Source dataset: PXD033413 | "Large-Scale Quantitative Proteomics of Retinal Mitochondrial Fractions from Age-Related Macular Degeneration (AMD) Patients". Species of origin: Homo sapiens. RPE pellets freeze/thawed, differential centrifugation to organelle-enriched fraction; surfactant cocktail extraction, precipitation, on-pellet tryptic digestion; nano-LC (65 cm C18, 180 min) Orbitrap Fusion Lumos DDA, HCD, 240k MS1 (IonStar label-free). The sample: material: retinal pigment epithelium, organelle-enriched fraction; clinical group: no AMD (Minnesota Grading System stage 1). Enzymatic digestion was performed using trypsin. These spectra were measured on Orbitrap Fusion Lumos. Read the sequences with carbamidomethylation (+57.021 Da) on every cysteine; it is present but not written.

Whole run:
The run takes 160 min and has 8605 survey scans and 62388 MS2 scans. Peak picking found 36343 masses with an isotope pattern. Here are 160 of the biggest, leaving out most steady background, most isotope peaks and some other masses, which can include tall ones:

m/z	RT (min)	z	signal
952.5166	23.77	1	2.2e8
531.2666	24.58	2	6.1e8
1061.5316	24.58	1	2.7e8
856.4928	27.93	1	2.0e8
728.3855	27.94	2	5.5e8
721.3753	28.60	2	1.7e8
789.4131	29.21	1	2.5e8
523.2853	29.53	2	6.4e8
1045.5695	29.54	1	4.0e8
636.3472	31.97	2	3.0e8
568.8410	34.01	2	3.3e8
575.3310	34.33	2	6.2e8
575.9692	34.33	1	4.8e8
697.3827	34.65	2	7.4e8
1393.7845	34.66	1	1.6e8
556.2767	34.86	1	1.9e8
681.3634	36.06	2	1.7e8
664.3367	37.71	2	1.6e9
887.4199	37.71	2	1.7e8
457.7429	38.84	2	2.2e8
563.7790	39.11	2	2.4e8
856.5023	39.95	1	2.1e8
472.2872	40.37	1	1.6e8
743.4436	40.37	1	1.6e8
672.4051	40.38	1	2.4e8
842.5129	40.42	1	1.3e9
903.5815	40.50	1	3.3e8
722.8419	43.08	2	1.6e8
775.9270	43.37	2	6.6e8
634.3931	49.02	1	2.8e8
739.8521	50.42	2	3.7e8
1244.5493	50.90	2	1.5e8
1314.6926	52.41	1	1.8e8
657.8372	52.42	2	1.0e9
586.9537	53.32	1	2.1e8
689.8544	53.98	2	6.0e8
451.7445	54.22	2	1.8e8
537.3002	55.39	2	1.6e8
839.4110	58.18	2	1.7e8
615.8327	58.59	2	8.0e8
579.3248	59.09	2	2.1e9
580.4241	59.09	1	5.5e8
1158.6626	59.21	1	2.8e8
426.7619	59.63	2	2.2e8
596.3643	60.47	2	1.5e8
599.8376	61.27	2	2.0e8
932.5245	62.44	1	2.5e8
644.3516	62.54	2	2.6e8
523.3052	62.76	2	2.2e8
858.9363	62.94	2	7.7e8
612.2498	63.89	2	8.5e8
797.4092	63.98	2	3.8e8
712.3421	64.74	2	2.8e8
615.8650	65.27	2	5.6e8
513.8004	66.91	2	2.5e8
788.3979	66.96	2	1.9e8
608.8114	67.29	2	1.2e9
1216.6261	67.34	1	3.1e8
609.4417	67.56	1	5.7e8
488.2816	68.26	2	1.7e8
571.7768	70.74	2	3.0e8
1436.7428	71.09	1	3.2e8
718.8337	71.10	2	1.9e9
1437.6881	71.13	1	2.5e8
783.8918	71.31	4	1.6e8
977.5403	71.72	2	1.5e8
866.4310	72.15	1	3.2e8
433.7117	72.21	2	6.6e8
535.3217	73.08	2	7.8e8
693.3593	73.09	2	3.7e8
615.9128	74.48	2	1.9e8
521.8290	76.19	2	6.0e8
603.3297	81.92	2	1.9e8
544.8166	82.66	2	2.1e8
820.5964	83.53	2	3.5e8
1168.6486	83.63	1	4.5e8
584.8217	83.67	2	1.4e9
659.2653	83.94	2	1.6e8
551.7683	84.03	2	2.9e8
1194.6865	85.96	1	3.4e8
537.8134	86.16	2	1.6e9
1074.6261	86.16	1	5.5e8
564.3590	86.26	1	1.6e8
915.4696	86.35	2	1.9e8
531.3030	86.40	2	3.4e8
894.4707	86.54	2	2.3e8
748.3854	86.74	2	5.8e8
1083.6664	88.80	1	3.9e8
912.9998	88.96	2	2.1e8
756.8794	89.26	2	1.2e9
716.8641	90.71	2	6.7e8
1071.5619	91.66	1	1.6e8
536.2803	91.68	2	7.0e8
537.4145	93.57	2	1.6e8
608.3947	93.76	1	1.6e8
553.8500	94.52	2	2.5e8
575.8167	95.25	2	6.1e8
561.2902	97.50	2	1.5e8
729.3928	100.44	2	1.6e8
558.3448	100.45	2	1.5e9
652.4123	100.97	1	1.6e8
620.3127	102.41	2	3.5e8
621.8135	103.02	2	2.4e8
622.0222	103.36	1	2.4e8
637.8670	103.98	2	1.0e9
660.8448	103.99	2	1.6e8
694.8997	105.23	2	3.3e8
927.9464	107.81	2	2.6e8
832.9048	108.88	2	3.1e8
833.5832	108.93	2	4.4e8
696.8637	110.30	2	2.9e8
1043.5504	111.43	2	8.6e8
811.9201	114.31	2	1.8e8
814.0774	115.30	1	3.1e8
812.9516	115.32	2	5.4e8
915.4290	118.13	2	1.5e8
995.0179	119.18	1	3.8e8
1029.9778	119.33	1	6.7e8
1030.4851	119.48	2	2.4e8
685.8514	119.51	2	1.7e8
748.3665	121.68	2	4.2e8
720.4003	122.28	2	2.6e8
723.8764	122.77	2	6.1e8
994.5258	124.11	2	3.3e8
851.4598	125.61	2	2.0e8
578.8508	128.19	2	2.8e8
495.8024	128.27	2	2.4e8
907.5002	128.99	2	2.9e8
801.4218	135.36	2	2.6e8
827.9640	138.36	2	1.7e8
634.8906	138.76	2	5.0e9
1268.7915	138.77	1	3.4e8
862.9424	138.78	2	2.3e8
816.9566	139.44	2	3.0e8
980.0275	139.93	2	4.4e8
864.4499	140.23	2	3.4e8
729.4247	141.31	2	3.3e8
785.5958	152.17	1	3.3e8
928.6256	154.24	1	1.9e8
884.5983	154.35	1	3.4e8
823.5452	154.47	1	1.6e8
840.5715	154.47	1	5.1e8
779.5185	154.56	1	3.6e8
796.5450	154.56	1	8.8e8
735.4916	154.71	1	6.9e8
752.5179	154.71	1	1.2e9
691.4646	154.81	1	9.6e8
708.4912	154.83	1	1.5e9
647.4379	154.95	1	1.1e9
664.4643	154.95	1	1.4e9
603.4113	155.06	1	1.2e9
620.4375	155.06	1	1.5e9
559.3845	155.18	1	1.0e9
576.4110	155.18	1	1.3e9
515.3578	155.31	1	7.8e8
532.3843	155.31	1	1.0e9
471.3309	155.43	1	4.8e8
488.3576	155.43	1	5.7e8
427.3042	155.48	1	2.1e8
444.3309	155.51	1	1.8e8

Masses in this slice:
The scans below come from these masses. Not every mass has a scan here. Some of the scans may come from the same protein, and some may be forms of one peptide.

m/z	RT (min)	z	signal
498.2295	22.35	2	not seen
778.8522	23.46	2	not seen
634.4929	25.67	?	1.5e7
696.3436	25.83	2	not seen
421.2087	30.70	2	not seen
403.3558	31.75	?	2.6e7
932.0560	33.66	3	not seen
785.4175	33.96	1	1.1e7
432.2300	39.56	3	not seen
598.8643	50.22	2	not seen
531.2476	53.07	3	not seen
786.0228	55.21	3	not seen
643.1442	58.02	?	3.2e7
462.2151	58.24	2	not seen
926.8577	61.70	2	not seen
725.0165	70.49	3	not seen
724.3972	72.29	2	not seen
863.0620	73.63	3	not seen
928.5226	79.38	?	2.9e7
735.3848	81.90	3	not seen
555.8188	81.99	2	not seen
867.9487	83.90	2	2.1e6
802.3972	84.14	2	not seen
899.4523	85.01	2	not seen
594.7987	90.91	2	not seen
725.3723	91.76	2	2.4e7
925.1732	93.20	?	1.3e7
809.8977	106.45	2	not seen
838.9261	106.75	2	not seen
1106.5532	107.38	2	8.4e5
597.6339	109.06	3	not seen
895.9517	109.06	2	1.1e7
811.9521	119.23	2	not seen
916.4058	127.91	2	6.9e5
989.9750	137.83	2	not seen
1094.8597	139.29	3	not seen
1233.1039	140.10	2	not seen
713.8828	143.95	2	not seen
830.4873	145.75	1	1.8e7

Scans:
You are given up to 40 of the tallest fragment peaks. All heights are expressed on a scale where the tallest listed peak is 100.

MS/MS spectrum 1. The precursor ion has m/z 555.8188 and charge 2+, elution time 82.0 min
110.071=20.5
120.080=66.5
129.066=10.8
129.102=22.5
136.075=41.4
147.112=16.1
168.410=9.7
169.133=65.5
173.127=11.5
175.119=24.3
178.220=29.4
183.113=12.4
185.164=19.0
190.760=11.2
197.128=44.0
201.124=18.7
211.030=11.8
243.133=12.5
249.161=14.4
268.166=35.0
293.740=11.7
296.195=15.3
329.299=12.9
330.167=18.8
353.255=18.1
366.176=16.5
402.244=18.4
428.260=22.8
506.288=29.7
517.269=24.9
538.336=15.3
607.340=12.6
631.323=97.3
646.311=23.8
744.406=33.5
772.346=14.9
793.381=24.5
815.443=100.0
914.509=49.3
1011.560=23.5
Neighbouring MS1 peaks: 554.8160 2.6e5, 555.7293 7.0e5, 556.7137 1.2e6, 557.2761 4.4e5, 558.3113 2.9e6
Ranking:
1. VPVALPEMVR	99%
From: Spermatogenesis-associated protein 20 (SPATA20, Q8TB22)
Identified fragments: 815.44: y7, 631.32: y5, 169.13: a2, 914.51: y8, 197.13: b2, 268.17: internal PVA, 744.41: y6, 506.29: y9++, 175.12: y1, 1011.56: y9, 296.20: b3, 607.34: internal PVALPE

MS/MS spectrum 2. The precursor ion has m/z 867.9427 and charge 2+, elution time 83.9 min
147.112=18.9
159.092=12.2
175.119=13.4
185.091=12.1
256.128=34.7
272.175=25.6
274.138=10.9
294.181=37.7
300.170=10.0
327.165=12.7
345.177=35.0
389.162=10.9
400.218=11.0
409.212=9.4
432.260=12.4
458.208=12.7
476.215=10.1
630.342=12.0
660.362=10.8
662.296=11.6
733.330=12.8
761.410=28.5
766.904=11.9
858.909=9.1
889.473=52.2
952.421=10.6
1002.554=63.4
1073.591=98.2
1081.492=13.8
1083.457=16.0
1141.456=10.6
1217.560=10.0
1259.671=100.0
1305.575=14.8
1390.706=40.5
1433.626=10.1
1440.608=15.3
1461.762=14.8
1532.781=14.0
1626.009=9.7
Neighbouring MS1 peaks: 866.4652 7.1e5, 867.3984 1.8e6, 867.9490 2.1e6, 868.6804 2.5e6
Ranking:
1. TTAAMWALQTVEKER	99%
From: Transmembrane protein 205 (TMEM205, Q6UW68)
Identified fragments: 1259.67: y10, 1073.59: y9, 1002.55: y8, 889.47: y7, 1390.71: y11, 345.18: b4, 256.13: b3-H2O, 761.41: y6, 1461.76: y12, 1532.78: y13, 175.12: y1, 733.33: b7, 327.17: b4-H2O, 458.21: b5-H2O, 432.26: y3, 159.09: Imm-W, 185.09: b2-H2O, 630.34: y10++, 766.90: y13++, 662.30: b6, 274.14: b3, 389.16: internal AMW, 660.36: y5, 476.22: b5

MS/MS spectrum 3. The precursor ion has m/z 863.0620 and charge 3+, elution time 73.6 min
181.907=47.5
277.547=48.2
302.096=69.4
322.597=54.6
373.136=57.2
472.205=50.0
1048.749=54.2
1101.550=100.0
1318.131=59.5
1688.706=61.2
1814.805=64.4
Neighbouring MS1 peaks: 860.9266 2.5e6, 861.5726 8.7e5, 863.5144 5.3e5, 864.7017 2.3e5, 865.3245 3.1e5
Ranking:
1. DEGAVISQISDISN(deam)RDGHATDEEK	50%
2. DEGAVISQ(deam)ISDISNRDGHATDEEK	10%
From: Transforming acidic coiled-coil-containing protein 1 (TACC1, O75410), if the peptide is right
Identified fragments (best match): 302.10: b3, 373.14: b4, 472.21: b5

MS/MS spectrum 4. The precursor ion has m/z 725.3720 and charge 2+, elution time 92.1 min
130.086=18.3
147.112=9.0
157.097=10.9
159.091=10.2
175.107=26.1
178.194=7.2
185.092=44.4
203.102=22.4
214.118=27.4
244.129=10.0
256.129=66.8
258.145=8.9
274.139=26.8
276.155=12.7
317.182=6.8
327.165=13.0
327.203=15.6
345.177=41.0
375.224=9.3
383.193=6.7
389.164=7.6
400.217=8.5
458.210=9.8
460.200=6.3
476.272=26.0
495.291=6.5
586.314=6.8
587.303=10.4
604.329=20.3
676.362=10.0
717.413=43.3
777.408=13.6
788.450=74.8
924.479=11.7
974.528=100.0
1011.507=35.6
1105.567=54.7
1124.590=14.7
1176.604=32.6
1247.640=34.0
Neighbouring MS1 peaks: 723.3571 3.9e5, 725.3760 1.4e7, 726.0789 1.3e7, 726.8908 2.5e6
Against scan 2, the neutral mass is about 285.14 Da lighter. Recurring here: that scan's b3 and b4. Shifted by that mass: that scan's y5 to 375.22 (y3 here), y6 to 476.27 (y4 here), y7 to 604.33 (y5 here), y8 to 717.41 (y6 here), y9 to 788.45 (y7 here).
Ranking:
1. TTAAMWALQTVEK	99%
From: Transmembrane protein 205 (TMEM205, Q6UW68)
Identified fragments: 974.53: y8, 788.45: y7, 256.13: b3-H2O, 1105.57: y9, 185.09: b2-H2O, 717.41: y6, 345.18: b4, 1247.64: y11, 1176.60: y10, 274.14: b3, 175.11: a2, 476.27: y4, 203.10: b2, 604.33: y5, 130.09: y1-NH3, 327.17: b4-H2O, 276.16: y2, 587.30: y5-NH3, 159.09: Imm-W, 244.13: internal TAA, 458.21: b5-H2O, 375.22: y3, 147.11: y1, 258.15: y2-H2O, 389.16: internal AMW, 586.31: y5-H2O, 317.18: a4, 460.20: internal AAMW
Probable second peptide in the scan: VNLLSFTGSTQVGK, 2+, precursor 725.90. Ions: 214.12: b2, 327.20: b3, 676.36: y7, 777.41: y8, 924.48: y9, 1011.51: y10, 1124.59: y11

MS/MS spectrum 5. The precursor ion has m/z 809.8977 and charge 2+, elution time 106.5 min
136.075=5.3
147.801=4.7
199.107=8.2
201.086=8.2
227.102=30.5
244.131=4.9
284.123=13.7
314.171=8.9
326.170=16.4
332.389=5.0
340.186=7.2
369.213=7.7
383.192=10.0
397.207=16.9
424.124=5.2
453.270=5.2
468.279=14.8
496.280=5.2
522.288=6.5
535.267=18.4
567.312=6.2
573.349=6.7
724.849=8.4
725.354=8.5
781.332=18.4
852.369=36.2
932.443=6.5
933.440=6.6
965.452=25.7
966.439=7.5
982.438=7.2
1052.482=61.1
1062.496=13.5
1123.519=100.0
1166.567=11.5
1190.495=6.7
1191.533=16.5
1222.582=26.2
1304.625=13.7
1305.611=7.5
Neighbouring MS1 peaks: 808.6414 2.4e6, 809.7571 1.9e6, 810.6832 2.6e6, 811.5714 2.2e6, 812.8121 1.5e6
Ranking:
1. LGPEVASLAMDSLCR	99%
From: Protoporphyrinogen oxidase (PPOX, P50336)
Identified fragments: 1123.52: y10, 1052.48: y9, 852.37: y7, 227.10: internal PE, 1222.58: y11, 965.45: y8, 535.27: y4, 781.33: y6, 397.21: b4, 326.17: internal PEV, 468.28: a5, 284.12: internal GPE, 383.19: internal GPEV, 725.35: y13++ 13C, 724.85: y13++, 199.11: internal PE-CO, 369.21: a4, 567.31: b6, 496.28: b5

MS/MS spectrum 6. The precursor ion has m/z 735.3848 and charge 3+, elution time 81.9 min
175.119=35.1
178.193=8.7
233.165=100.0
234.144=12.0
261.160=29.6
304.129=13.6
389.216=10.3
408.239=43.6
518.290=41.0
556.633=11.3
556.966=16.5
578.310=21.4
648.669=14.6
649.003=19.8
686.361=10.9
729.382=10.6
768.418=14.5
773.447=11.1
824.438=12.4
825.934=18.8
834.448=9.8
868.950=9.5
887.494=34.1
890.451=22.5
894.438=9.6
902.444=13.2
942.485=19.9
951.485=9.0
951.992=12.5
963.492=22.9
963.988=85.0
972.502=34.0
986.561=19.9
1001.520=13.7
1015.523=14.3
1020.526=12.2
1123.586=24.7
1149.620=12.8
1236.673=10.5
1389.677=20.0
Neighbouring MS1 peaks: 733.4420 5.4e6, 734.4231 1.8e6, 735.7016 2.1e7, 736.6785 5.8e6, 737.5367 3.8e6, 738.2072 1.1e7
Ranking:
1. FIFEDQIRPQDREELLR	90%
From: Band 3 anion transport protein (SLC4A1, P02730)
Identified fragments: 233.17: a2, 963.99: y15-NH3++, 408.24: y6++, 175.12: y1, 972.50: y15++, 261.16: b2, 963.49: y15-H2O++, 890.45: y14-NH3++, 578.31: y9++, 1389.68: b11, 649.00: y15+++ 13C, 825.93: y13-NH3++, 648.67: y15+++, 768.42: y12-NH3++, 1015.52: b16++, 902.44: b14++, 1020.53: y16-NH3++, 686.36: y16+++, 729.38: prec-H2O+++, 834.45: y13++

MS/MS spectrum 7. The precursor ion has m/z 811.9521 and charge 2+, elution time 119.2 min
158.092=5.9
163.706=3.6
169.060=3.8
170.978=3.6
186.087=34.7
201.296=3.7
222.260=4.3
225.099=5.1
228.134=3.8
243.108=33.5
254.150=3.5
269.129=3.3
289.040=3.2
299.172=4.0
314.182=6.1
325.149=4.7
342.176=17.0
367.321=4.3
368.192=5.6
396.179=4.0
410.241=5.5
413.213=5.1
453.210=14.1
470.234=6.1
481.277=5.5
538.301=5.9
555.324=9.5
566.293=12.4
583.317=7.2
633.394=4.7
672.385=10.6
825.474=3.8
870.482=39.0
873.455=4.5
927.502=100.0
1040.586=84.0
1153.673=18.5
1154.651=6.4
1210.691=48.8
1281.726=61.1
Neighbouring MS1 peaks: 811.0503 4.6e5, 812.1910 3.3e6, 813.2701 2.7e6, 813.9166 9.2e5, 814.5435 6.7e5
Ranking:
1. NAGVAGIIGPTPWLTR	99%
From: Retinol dehydrogenase 5 (RDH5, Q92781)
Identified fragments: 927.50: y8, 1040.59: y9, 1281.73: y12, 1210.69: y11, 870.48: y7, 186.09: b2, 243.11: b3, 1153.67: y10, 342.18: b4, 453.21: b6-NH3, 566.29: b7-NH3, 672.39: y5, 555.32: a7, 583.32: b7, 314.18: a4, 470.23: b6, 158.09: a2, 413.21: b5, 225.10: b3-H2O, 325.15: b4-NH3, 299.17: internal AGVA, 228.13: internal AGV, 169.06: b2-NH3

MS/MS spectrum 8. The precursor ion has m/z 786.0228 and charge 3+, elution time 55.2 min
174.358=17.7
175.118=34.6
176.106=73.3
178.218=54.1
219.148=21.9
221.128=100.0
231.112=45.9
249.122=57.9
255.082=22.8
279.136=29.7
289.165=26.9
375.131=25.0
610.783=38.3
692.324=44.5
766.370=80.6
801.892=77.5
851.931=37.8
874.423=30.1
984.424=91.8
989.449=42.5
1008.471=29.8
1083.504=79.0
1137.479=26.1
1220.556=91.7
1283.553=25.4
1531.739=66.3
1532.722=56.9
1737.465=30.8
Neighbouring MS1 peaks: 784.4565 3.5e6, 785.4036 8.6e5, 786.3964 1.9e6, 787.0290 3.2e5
Ranking:
1. FTMDCVAPTIHVYEHHENR	99%
From: ER membrane protein complex subunit 8 (EMC8, O43402)
Identified fragments: 221.13: a2, 984.42: y7, 1220.56: y9, 766.37: y12++, 1083.50: y8, 801.89: y13++, 1531.74: y12, 249.12: b2, 231.11: b2-H2O, 692.32: y5, 610.78: y9++, 175.12: y1, 289.17: y2, 375.13: internal DCV

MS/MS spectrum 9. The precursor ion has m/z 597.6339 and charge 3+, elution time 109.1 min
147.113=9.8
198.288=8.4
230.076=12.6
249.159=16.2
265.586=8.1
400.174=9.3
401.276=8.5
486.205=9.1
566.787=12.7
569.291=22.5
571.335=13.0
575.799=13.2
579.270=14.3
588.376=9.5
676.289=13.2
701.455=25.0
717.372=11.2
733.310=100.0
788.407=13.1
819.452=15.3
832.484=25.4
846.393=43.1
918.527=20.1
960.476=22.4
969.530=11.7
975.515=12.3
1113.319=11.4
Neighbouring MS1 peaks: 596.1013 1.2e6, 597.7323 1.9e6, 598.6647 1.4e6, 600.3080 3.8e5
Ranking:
1. NDLGVGYLLIGDNDNAK	90%
From: Aspartyl/asparaginyl beta-hydroxylase (ASPH, Q12797)
Identified fragments: 733.31: y7, 846.39: y8, 676.29: y6, 230.08: b2, 147.11: y1

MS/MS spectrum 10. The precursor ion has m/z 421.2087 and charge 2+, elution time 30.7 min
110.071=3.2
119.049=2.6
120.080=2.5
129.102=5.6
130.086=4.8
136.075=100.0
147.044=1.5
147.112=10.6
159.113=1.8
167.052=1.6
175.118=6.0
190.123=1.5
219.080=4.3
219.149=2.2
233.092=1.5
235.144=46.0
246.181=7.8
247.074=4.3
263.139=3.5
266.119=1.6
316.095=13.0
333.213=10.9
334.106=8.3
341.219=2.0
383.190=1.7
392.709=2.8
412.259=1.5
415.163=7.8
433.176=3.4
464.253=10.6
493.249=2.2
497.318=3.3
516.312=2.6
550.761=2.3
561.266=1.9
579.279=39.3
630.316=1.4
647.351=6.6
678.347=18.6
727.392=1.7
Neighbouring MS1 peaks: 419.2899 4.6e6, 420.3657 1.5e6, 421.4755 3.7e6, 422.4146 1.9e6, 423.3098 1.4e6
Ranking:
1. YVDMSVK	99%
From: ATP synthase peripheral stalk subunit OSCP, mitochondrial (ATP5PO, P48047)
Identified fragments: 136.08: Imm-Y, 235.14: a2, 579.28: y5, 678.35: y6, 316.10: internal DMS-H2O, 333.21: y3, 147.11: y1, 464.25: y4, 334.11: internal DMS, 246.18: y2, 129.10: y1-H2O, 130.09: y1-NH3, 219.08: internal MS, 247.07: internal DM, 263.14: b2, 433.18: internal VDMS, 561.27: y5-H2O

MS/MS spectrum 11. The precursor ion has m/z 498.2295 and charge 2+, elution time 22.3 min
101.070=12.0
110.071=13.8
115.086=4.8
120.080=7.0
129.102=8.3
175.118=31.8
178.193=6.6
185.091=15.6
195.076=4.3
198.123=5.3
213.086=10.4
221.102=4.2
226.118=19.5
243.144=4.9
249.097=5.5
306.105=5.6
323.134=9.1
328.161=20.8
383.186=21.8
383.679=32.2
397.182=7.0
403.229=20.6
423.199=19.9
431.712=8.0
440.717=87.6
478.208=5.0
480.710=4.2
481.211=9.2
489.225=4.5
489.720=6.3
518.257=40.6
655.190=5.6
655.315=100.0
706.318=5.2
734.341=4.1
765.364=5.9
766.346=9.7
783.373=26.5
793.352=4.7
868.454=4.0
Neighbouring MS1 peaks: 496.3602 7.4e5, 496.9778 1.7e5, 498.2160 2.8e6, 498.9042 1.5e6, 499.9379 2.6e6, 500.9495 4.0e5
Ranking:
1. DPQHDLDR	99%
From: Cytochrome b-c1 complex subunit Rieske, mitochondrial (UQCRFS1, P47985) (or a close relative)
Identified fragments: 655.32: y5, 440.72: y7++, 518.26: y4, 383.68: y6-NH3++, 175.12: y1, 783.37: y6, 383.19: y6-H2O++, 328.16: y5++, 403.23: y3, 226.12: internal PQ, 185.09: a2, 110.07: Imm-H, 101.07: Imm-Q, 213.09: b2, 766.35: y6-NH3, 323.13: b3-H2O, 431.71: y7-H2O++, 489.72: prec-NH3++, 765.36: y6-H2O, 198.12: internal PQ-CO, 706.32: b6, 478.21: b4, 489.23: prec-H2O++, 195.08: b2-H2O

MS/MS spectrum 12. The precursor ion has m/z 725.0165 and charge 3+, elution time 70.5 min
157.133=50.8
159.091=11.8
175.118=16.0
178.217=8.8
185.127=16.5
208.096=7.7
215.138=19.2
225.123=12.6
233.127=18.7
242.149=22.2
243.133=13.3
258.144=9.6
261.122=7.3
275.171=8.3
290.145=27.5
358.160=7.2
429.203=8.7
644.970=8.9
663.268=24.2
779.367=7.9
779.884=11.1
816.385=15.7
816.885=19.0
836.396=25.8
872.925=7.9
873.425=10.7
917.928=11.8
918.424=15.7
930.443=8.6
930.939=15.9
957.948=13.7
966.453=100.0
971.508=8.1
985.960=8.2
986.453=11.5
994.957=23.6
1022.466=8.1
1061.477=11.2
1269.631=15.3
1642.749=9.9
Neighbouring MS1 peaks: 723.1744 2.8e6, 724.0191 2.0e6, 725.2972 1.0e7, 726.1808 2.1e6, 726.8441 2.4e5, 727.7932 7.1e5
Ranking:
1. ALEDLAQELEKENYHDQK	90%
From: Spectrin beta chain, erythrocytic (SPTB, P11277)
Identified fragments: 157.13: a2, 994.96: y16++, 816.89: y13++ 13C, 185.13: b2, 930.94: y15++ 13C, 816.39: y13++, 986.45: y16-NH3++, 873.43: y14++ 13C, 258.14: y2-NH3, 429.20: b4, 930.44: y15++, 275.17: y2, 985.96: y16-H2O++, 872.93: y14++, 358.16: internal LED

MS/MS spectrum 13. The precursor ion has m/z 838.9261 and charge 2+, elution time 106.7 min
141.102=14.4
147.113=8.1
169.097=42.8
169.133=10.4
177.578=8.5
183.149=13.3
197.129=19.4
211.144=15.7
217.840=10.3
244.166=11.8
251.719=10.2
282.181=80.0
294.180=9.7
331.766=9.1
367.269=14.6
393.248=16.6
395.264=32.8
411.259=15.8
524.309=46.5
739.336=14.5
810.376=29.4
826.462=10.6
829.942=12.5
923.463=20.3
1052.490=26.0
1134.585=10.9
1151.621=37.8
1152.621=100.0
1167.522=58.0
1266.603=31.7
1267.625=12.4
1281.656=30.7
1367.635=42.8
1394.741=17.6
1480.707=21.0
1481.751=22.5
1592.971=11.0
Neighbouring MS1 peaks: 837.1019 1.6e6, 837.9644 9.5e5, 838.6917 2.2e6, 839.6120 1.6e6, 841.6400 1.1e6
Ranking:
1. VPLTVDEIASFGEGSR	99%
From: FYVE and coiled-coil domain-containing protein 1 (FYCO1, Q9BQS8)
Identified fragments: 1167.52: y11, 1367.64: y13, 1266.60: y12, 810.38: y8, 1052.49: y10, 1480.71: y14, 923.46: y9, 197.13: b2, 393.25: b4-H2O, 411.26: b4, 739.34: y7, 169.13: a2

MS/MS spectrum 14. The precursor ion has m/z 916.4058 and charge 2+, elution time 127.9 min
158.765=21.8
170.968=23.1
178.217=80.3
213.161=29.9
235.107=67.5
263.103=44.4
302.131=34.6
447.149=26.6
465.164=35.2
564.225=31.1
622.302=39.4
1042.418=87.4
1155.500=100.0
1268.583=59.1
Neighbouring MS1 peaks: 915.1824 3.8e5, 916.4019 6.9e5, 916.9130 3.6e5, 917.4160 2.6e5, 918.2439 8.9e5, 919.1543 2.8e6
Ranking:
1. DFSDVILCMEATESSK	90%
From: Membrane frizzled-related protein (MFRP, Q9BY79)
Identified fragments: 1155.50: y10, 1042.42: y9, 235.11: a2, 1268.58: y11, 263.10: b2, 622.30: y6, 465.16: b4, 302.13: internal SDV, 564.23: b5, 213.16: internal VI, 447.15: b4-H2O

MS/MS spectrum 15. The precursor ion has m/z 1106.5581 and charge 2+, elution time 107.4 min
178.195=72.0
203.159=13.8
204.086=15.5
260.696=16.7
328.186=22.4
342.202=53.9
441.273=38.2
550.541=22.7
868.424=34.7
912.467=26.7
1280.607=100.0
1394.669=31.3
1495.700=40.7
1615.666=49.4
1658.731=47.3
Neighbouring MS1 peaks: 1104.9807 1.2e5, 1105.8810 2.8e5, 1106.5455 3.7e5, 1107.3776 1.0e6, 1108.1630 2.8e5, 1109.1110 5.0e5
Ranking:
1. IIDVIYTNPTVDYSDNLTR	90%
From: ATP-binding cassette sub-family B member 10, mitochondrial (ABCB10, Q9NRK6)
Identified fragments: 1280.61: y11, 342.20: b3, 1495.70: y13, 441.27: b4, 868.42: y7, 1394.67: y12, 328.19: internal IDV

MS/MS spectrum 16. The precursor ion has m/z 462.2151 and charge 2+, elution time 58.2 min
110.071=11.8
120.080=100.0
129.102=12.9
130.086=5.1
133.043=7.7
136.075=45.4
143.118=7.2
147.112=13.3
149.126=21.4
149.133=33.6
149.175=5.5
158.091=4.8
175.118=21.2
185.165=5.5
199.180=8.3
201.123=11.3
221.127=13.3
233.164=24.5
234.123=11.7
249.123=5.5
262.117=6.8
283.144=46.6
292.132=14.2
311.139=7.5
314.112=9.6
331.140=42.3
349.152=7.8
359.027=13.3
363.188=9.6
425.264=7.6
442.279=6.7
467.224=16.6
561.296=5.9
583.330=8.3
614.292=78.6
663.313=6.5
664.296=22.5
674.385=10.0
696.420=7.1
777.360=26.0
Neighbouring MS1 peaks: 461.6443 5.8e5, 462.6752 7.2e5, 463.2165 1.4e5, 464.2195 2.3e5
Ranking: unassigned

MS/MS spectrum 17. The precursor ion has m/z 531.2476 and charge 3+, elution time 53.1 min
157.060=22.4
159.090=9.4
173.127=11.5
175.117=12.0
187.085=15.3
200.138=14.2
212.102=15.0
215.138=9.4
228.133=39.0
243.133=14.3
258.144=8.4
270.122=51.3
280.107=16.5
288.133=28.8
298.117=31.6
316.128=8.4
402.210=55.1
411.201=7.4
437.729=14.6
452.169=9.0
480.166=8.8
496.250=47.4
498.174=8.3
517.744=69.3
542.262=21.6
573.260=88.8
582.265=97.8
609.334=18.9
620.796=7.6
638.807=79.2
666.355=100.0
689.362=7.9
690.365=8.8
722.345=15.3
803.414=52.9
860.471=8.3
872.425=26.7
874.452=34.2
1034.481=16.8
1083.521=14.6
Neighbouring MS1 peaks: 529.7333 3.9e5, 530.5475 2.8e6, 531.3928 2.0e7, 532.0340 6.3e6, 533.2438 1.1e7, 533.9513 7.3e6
Ranking:
1. EWIECAHGIGYTR	99%
From: NADH dehydrogenase [ubiquinone] iron-sulfur protein 5 (NDUFS5, O43920)
Identified fragments: 666.36: y6, 582.27: y10++, 573.26: y10-H2O++, 638.81: y11++, 517.74: y9++, 402.21: y7++, 803.41: y7, 496.25: y4, 228.13: internal GIG, 874.45: y8, 298.12: b2-H2O, 288.13: a2, 609.33: y5, 1034.48: y9, 437.73: y8++, 243.13: internal IE, 175.12: y1, 159.09: Imm-W, 215.14: internal IE-CO, 316.13: b2, 498.17: internal ECAH, 411.20: b3-H2O

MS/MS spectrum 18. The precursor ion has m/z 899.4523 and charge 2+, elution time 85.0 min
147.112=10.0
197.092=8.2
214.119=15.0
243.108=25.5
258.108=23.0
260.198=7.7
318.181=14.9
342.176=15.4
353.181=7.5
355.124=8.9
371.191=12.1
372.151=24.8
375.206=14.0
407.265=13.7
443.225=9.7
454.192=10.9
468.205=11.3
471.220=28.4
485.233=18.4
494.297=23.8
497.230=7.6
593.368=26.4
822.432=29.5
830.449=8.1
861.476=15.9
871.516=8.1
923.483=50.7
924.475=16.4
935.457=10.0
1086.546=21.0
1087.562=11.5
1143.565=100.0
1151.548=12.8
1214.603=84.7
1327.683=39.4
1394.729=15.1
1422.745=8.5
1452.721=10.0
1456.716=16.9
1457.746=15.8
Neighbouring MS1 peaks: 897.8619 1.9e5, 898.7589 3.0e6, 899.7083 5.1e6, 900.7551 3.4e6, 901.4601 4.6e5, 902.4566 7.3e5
Ranking:
1. VNQELAGYTGGDVSFIK	99%
From: Sorting and assembly machinery component 50 homolog (SAMM50, Q9Y512)
Identified fragments: 1143.57: y11, 1214.60: y12, 923.48: y9, 1327.68: y13, 822.43: y8, 471.22: b4, 593.37: y5, 243.11: internal NQ, 372.15: internal NQE, 494.30: y4, 258.11: internal QE, 1086.55: y10, 485.23: internal NQEL, 1456.72: y14, 342.18: b3, 214.12: b2, 407.27: y3, 371.19: internal QEL, 454.19: b4-NH3, 147.11: y1, 443.23: a4, 197.09: b2-NH3, 260.20: y2, 353.18: internal QEL-H2O

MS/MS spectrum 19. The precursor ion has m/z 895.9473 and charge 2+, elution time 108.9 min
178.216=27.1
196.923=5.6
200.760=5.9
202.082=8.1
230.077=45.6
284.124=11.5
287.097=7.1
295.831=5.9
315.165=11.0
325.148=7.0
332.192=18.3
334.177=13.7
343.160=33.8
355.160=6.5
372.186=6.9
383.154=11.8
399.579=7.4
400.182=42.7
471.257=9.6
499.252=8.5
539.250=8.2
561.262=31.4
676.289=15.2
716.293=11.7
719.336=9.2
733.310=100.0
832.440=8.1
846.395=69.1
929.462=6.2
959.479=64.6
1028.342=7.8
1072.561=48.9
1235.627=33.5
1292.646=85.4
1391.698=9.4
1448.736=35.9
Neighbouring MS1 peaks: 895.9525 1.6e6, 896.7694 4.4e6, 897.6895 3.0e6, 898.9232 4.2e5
Same neutral mass as scan 9, in a different charge state and at about the same time. Shared peaks include scan 9's b2, y6, y7 and y8.
Ranking:
1. NDLGVGYLLIGDNDNAK	99%
From: Aspartyl/asparaginyl beta-hydroxylase (ASPH, Q12797)
Identified fragments: 733.31: y7, 1292.65: y12, 846.40: y8, 959.48: y9, 1072.56: y10, 230.08: b2, 400.18: b4, 1448.74: y14, 343.16: b3, 1235.63: y11, 561.26: y5, 332.19: y3, 676.29: y6, 334.18: internal GYL, 383.15: b4-NH3, 315.17: a3, 471.26: a5, 719.34: b7, 499.25: b5, 539.25: b6-NH3, 202.08: a2, 287.10: internal GDN, 325.15: b3-H2O, 372.19: a4

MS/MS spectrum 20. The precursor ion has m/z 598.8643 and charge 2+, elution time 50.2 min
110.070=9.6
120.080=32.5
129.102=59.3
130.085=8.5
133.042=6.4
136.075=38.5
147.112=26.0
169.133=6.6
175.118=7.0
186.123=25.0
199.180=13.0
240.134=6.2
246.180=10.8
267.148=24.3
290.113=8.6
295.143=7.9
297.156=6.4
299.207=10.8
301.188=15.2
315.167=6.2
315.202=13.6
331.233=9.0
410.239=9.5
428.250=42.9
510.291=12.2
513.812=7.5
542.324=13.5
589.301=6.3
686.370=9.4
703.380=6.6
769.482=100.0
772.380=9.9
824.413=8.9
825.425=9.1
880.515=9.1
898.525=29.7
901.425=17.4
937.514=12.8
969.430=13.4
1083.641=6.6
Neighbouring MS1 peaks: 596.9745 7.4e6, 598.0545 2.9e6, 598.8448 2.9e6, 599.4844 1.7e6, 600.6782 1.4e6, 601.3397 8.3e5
Ranking:
1. LGKEPLVEALK	99%
From: Testis-expressed protein 2 (TEX2, Q8IWB9)
Identified fragments: 769.48: y7, 129.10: y1-H2O, 428.25: b4, 898.53: y8, 147.11: y1, 186.12: internal GK, 542.32: y10++, 510.29: internal PLVEA, 299.21: b3, 410.24: b4-H2O, 880.52: y8-H2O, 331.23: y3, 130.09: y1-NH3, 513.81: y9++, 1083.64: y10, 297.16: internal GKE-H2O, 315.17: internal GKE

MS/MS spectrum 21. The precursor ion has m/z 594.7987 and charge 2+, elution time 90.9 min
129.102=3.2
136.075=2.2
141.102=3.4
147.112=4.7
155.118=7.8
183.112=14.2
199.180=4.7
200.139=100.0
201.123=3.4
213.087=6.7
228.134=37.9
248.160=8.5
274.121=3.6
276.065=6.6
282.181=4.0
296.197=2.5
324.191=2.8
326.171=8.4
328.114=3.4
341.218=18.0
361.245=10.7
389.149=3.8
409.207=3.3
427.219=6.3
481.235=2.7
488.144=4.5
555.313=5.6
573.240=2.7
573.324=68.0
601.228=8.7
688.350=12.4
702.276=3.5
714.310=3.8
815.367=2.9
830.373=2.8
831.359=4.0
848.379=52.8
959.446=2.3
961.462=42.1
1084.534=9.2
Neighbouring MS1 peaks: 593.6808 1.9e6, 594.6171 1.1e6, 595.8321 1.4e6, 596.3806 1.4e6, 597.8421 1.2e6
Ranking:
1. NLICDPDLTK	99%
From: Retinol dehydrogenase 5 (RDH5, Q92781)
Identified fragments: 200.14: a2, 573.32: y5, 848.38: y7, 961.46: y8, 228.13: b2, 341.22: b3, 688.35: y6, 361.25: y3, 248.16: y2, 326.17: internal PDL, 213.09: internal DP, 276.07: internal CD, 427.22: internal PDLT, 555.31: y5-H2O, 147.11: y1, 488.14: internal CDPD, 831.36: y7-NH3, 389.15: internal ICD, 274.12: internal IC, 328.11: internal DPD, 129.10: y1-H2O, 324.19: b3-NH3, 830.37: y7-H2O, 481.24: y8++

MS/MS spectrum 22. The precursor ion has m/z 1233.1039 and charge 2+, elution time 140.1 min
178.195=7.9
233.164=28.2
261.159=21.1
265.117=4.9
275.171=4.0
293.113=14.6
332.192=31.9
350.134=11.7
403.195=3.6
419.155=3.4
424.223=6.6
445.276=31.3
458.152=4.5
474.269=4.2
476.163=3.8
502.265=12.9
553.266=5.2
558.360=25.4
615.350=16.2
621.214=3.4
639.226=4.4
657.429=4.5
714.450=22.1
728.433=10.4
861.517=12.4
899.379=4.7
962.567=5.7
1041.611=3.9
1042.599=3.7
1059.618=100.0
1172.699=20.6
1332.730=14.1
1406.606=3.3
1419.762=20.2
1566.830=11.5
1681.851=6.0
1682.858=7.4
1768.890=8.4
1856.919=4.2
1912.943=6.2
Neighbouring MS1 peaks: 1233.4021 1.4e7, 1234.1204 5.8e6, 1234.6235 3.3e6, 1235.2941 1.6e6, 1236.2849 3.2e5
Ranking:
1. FIYEGSSDFSCLPTFGVIIGQK	99%
From: Peroxisomal multifunctional enzyme type 2 (HSD17B4, P51659)
Identified fragments: 1059.62: y10, 332.19: y3, 445.28: y4, 233.16: a2, 558.36: y5, 714.45: y7, 261.16: b2, 1172.70: y11, 1419.76: y13, 615.35: internal PTFGVI, 293.11: internal YE, 1332.73: y12, 502.27: internal PTFGV, 861.52: y8, 350.13: internal YEG, 1566.83: y14, 1768.89: y16, 1682.86: y15 13C, 424.22: b3, 1912.94: y18, 1681.85: y15, 962.57: y9, 553.27: b4, 265.12: internal YE-CO, 899.38: b8, 657.43: y6, 275.17: y2, 1041.61: y10-H2O, 1042.60: y10-NH3, 403.20: internal PTFG

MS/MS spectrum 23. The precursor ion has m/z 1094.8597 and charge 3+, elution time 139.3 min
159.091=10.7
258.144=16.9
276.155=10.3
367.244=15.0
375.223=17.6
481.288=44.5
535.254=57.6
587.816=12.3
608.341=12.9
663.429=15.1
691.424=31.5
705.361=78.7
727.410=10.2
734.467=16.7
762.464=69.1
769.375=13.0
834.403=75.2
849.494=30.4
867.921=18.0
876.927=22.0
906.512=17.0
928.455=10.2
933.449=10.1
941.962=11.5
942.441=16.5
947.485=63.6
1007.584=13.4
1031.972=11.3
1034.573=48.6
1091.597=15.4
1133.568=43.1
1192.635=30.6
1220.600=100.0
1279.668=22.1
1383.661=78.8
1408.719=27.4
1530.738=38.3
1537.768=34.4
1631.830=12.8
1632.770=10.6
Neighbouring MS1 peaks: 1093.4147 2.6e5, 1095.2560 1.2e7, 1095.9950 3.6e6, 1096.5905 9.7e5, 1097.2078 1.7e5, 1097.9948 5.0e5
Ranking:
1. RPLNPLASGQGTSEENTFYSWLEGLCVEK	99%
From: ERO1-like protein alpha (ERO1A, Q96HE7)
Identified fragments: 1220.60: y10, 1383.66: y11, 705.36: y6, 834.40: y7, 762.46: b7, 947.49: y8, 535.25: y4, 1034.57: b10, 481.29: b4, 1133.57: y9, 1530.74: y12, 1537.77: b15, 691.42: b6, 1192.64: b12, 849.49: b8, 1408.72: b14, 1279.67: b13, 876.93: b17++, 867.92: b17-H2O++, 375.22: y3, 906.51: b9, 258.14: y2-H2O, 734.47: a7, 1091.60: b11, 663.43: a6, 367.24: b3, 769.38: b15++, 587.82: b12-H2O++, 159.09: Imm-W, 276.16: y2

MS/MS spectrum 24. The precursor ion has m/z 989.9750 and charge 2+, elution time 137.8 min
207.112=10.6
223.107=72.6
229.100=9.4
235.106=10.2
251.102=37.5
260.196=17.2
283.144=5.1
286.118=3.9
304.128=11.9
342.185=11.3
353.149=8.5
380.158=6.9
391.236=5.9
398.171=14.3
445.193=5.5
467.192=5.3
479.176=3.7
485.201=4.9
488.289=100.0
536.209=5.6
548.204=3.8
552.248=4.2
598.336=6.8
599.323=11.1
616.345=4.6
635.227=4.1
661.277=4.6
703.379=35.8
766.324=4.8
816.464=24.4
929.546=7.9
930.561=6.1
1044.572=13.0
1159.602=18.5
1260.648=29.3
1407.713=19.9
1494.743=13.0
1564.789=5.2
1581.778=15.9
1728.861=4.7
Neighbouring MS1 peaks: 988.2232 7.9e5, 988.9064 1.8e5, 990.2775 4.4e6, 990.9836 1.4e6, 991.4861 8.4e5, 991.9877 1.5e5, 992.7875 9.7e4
Ranking:
1. SYFSSFTDDIISQPMLK	99%
From: Mitochondrial import receptor subunit TOM70 (TOMM70, O94826)
Identified fragments: 488.29: y4, 223.11: a2, 251.10: b2, 703.38: y6, 1260.65: y11, 816.46: y7, 1407.71: y12, 1159.60: y10, 260.20: y2, 1581.78: y14, 398.17: b3, 1044.57: y9, 1494.74: y13, 342.19: internal PML, 599.32: y5-NH3, 207.11: internal FS-CO, 235.11: internal FS, 229.10: internal PM, 929.55: y8, 380.16: b3-H2O, 391.24: y3, 445.19: internal TDDI, 467.19: b4-H2O, 485.20: b4, 616.35: y5, 479.18: internal FTDD

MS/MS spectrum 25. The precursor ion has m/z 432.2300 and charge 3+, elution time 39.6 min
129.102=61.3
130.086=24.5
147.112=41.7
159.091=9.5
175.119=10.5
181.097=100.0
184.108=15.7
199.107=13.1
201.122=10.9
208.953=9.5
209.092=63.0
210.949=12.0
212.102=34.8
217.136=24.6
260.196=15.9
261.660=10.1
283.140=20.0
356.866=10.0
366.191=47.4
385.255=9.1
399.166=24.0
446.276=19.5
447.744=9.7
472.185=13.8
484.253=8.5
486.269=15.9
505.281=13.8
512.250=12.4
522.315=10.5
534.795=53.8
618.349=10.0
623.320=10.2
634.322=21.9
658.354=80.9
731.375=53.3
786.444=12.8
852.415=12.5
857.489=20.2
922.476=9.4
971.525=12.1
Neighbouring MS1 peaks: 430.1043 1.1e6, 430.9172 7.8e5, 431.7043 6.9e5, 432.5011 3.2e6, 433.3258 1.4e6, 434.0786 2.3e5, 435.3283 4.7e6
Ranking:
1. EPPNAKPDWLK	99%
From: NADH dehydrogenase [ubiquinone] 1 subunit C1, mitochondrial (NDUFC1, O43677)
Identified fragments: 658.35: y5, 209.09: b2-H2O, 129.10: y1-H2O, 534.80: y9++, 147.11: y1, 130.09: y1-NH3, 399.17: internal PDW, 857.49: y7, 283.14: internal PNA, 446.28: y3, 260.20: y2, 486.27: y8++, 199.11: a2, 786.44: y6, 512.25: internal PDWL, 971.53: y8, 356.87: y9+++, 159.09: Imm-W

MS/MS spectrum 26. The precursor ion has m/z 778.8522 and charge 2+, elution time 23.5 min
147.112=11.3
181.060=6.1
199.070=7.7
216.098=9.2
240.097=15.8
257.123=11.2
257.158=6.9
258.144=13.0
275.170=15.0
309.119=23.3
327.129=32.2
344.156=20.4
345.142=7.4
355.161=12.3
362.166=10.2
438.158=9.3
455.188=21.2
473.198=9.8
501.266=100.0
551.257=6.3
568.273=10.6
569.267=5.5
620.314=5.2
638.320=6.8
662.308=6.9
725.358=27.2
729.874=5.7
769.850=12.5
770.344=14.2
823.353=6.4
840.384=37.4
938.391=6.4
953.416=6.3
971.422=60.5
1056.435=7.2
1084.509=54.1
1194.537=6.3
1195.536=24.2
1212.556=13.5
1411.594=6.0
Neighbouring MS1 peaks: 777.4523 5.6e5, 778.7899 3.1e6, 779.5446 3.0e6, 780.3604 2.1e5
Ranking:
1. ESQQLMDSHPEQK	99%
From: Spectrin beta chain, erythrocytic (SPTB, P11277)
Identified fragments: 501.27: y4, 971.42: y8, 1084.51: y9, 840.38: y7, 327.13: b3-H2O, 725.36: y6, 1195.54: y10-NH3, 455.19: b4-H2O, 344.16: internal SQQ, 275.17: y2, 770.34: prec-NH3++, 1212.56: y10, 258.14: y2-NH3, 769.85: prec-H2O++, 355.16: internal PEQ, 147.11: y1, 257.12: internal QQ, 568.27: b5-H2O, 473.20: b4, 216.10: internal SQ, 199.07: b2-H2O, 345.14: b3, 1056.44: b9, 257.16: y2-H2O, 662.31: y11-NH3++, 638.32: y5, 823.35: y7-NH3, 1194.54: y10-H2O, 953.42: y8-H2O, 620.31: y5-H2O

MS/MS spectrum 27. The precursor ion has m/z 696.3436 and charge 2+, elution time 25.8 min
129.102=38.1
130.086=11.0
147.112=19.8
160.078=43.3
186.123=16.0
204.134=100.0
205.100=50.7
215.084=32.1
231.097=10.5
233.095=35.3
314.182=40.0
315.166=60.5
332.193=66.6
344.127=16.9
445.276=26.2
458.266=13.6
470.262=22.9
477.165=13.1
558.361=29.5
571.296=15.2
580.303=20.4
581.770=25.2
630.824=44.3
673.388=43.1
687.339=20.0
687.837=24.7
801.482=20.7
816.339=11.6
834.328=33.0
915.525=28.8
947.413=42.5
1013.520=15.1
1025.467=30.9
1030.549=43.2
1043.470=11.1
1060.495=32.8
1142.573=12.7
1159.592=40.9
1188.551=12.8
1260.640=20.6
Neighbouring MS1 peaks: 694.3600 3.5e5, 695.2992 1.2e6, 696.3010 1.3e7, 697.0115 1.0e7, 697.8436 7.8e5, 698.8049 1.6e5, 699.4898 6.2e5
Ranking:
1. SATVSSSVPM(ox)PAGGK	45%
From: Spermatogenesis-associated protein 20 (SPATA20, Q8TB22), if the peptide is right
Identified fragments: 204.13: y2, 332.19: y4, 315.17: y4-NH3, 314.18: y4-H2O, 129.10: y1-H2O, 1060.50: b11, 687.84: prec-NH3++, 687.34: prec-H2O++, 147.11: y1, 186.12: y2-H2O, 1188.55: b13, 130.09: y1-NH3

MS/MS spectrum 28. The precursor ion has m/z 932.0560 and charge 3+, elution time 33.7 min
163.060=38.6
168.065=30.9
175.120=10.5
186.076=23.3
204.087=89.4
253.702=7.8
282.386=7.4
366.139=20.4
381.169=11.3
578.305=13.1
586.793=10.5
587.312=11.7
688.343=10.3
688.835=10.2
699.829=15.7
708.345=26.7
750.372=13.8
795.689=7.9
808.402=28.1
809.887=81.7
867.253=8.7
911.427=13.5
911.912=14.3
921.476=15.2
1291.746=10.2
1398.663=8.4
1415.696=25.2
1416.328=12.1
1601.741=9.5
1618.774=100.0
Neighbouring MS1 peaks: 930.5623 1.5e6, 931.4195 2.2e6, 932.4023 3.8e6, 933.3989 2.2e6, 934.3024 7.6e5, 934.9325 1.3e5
Ranking:
1. WGHN(HexNAc2Hex6)ITEFQQR	90%
From: ERO1-like protein alpha (ERO1A, Q96HE7)
Identified fragments: 1618.77: Y1, 204.09: ox HexNAc, 809.89: Y1++, 168.07: ox HexNAc-2H2O, 808.40: y6, 708.35: Y0++, 1415.70: Y0, 186.08: ox HexNAc-H2O, 366.14: ox HexHexNAc, 921.48: y7, 911.43: Y2++, 578.31: y4, 381.17: b3, 175.12: y1, 586.79: y9++

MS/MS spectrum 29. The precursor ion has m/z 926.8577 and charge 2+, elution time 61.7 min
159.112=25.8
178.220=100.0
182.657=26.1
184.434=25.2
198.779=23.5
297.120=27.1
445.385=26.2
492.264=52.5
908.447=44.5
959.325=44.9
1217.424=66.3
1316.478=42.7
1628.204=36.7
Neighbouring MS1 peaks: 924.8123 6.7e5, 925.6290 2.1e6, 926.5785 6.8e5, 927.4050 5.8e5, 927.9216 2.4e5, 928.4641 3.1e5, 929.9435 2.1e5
Ranking:
1. GCHESCLDEEVEGQGF	60%
From: Tripeptidyl-peptidase 1 (TPP1, O14773), if the peptide is right
Identified fragments: 1217.42: b10, 959.33: b8, 1316.48: b11

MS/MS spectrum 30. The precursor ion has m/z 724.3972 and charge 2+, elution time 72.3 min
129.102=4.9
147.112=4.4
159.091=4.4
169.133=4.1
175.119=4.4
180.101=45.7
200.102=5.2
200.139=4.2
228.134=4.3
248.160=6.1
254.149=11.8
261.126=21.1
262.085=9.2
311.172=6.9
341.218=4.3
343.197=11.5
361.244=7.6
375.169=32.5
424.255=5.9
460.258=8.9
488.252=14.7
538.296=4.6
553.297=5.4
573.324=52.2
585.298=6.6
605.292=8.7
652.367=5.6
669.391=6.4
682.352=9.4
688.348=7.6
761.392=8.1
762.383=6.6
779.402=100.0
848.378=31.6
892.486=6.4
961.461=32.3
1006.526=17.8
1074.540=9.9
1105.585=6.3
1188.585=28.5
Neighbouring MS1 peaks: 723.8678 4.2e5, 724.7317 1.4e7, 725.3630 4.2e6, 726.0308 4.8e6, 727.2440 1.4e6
Ranking:
1. GTLAVNIPPPPTDR	99%
From: Testis-expressed protein 2 (TEX2, Q8IWB9)
Identified fragments: 779.40: y7, 1006.53: y9, 254.15: b3-H2O, 343.20: b4, 682.35: y6, 605.29: internal PPPPTD, 761.39: y7-H2O, 585.30: y5, 762.38: y7-NH3, 892.49: y8, 669.39: b7, 424.26: b5-H2O, 652.37: b7-NH3, 553.30: y10++, 538.30: b6-H2O, 175.12: y1, 228.13: internal NI, 200.14: internal NI-CO
Probable second peptide in the scan: IM(ox)NLICDPDLTK, 2+, precursor 724.86. Ions: 147.11: y1, 248.16: y2, 261.13: b2, 361.24: y3, 375.17: b3, 488.25: b4, 573.32: y5, 688.35: y6, 848.38: y7, 961.46: y8, 1074.54: y9, 1188.59: y10

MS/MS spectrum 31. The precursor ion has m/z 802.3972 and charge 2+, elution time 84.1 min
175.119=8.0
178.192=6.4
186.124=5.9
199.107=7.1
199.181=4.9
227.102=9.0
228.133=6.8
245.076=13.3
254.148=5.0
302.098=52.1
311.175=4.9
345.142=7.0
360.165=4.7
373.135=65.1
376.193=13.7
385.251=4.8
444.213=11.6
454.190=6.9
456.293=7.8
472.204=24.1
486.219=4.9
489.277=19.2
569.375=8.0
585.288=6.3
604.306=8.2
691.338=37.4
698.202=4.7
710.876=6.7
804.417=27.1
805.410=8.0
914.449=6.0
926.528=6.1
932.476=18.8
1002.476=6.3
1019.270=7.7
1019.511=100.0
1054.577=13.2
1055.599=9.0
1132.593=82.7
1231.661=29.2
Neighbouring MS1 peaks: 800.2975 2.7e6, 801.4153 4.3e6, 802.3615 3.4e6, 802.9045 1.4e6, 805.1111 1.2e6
Ranking:
1. DEGAVISQISDISNR	99%
From: Transforming acidic coiled-coil-containing protein 1 (TACC1, O75410)
Identified fragments: 1019.51: y9, 1132.59: y10, 373.14: b4, 302.10: b3, 691.34: y6, 1231.66: y11, 804.42: y7, 472.20: b5, 489.28: y4, 932.48: y8, 376.19: y3, 245.08: b2, 604.31: y5, 175.12: y1, 345.14: a4, 454.19: b5-H2O, 228.13: internal GAV, 585.29: b6, 1002.48: y9-NH3

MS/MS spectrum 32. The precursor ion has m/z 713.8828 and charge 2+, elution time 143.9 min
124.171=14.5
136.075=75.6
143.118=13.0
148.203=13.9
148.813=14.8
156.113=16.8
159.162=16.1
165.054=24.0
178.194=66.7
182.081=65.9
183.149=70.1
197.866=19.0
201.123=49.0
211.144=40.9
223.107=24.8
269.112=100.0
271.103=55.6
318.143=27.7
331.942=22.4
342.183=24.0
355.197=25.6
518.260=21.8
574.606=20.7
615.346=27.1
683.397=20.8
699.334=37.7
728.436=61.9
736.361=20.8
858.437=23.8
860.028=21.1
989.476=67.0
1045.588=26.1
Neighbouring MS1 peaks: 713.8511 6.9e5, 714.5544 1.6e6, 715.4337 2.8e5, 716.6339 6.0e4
Ranking:
1. SPGIIFIPGYLSY	99%
From: Palmitoyl-protein thioesterase ABHD10, mitochondrial (ABHD10, Q9NUJ1)
Identified fragments: 269.11: y2, 136.08: Imm-Y, 182.08: y1, 728.44: b7, 699.33: y6, 318.14: internal PGY, 615.35: b6, 355.20: b4, 518.26: internal PGYLS

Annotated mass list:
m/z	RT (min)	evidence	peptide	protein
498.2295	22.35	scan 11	DPQHDLDR	UQCRFS1 (or a close relative)
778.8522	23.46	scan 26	ESQQLMDSHPEQK	SPTB
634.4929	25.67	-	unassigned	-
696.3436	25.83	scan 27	SATVSSSVPM(ox)PAGGK (only a guess)	SPATA20, if the peptide is right
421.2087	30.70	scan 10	YVDMSVK	ATP5PO
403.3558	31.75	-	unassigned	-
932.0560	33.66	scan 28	WGHN(HexNAc2Hex6)ITEFQQR	ERO1A
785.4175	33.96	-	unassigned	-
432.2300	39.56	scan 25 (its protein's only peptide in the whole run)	EPPNAKPDWLK	NDUFC1 (rests on one peptide)
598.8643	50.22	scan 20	LGKEPLVEALK	TEX2
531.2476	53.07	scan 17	EWIECAHGIGYTR	NDUFS5
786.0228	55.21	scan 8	FTMDCVAPTIHVYEHHENR	EMC8
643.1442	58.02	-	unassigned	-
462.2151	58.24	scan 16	unassigned	-
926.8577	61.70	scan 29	GCHESCLDEEVEGQGF (uncertain)	TPP1, if the peptide is right
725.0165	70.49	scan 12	ALEDLAQELEKENYHDQK	SPTB
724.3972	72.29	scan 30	GTLAVNIPPPPTDR	TEX2
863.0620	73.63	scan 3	DEGAVISQISDISN(deam)RDGHATDEEK (only a guess)	TACC1, if the peptide is right
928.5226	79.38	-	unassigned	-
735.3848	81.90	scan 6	FIFEDQIRPQDREELLR	SLC4A1
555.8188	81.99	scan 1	VPVALPEMVR	SPATA20
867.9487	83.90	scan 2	TTAAMWALQTVEKER	TMEM205
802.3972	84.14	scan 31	DEGAVISQISDISNR	TACC1
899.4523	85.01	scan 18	VNQELAGYTGGDVSFIK	SAMM50
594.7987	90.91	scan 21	NLICDPDLTK	RDH5
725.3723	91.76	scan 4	TTAAMWALQTVEK	TMEM205
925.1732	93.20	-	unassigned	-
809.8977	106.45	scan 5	LGPEVASLAMDSLCR	PPOX
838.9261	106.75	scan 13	VPLTVDEIASFGEGSR	FYCO1
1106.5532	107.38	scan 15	IIDVIYTNPTVDYSDNLTR	ABCB10
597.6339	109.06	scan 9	NDLGVGYLLIGDNDNAK	ASPH
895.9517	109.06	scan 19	NDLGVGYLLIGDNDNAK	ASPH
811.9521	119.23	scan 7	NAGVAGIIGPTPWLTR	RDH5
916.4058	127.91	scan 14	DFSDVILCMEATESSK	MFRP
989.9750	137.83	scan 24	SYFSSFTDDIISQPMLK	TOMM70
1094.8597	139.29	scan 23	RPLNPLASGQGTSEENTFYSWLEGLCVEK	ERO1A
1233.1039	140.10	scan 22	FIYEGSSDFSCLPTFGVIIGQK	HSD17B4
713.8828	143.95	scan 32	SPGIIFIPGYLSY	ABHD10
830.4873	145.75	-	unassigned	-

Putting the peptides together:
- Scans 2 and 4: 2 peptides of Transmembrane protein 205 (TMEM205, Q6UW68). These scans cover residues 110-124 of its 189 residues.
- Scans 7 and 21: 2 peptides of Retinol dehydrogenase 5 (RDH5, Q92781). These scans cover residues 111-126 and 254-263 of its 318 residues.
- Scans 12 and 26: 2 peptides of Spectrin beta chain, erythrocytic (SPTB, P11277). These scans cover residues 480-497 and 1017-1029 of its 2137 residues.
- Scans 20 and 30: 2 peptides of Testis-expressed protein 2 (TEX2, Q8IWB9). These scans cover residues 917-927 and 1032-1045 of its 1127 residues.
- Scans 23 and 28: 2 peptides of ERO1-like protein alpha (ERO1A, Q96HE7). These scans cover residues 216-244 and 277-287 of its 468 residues.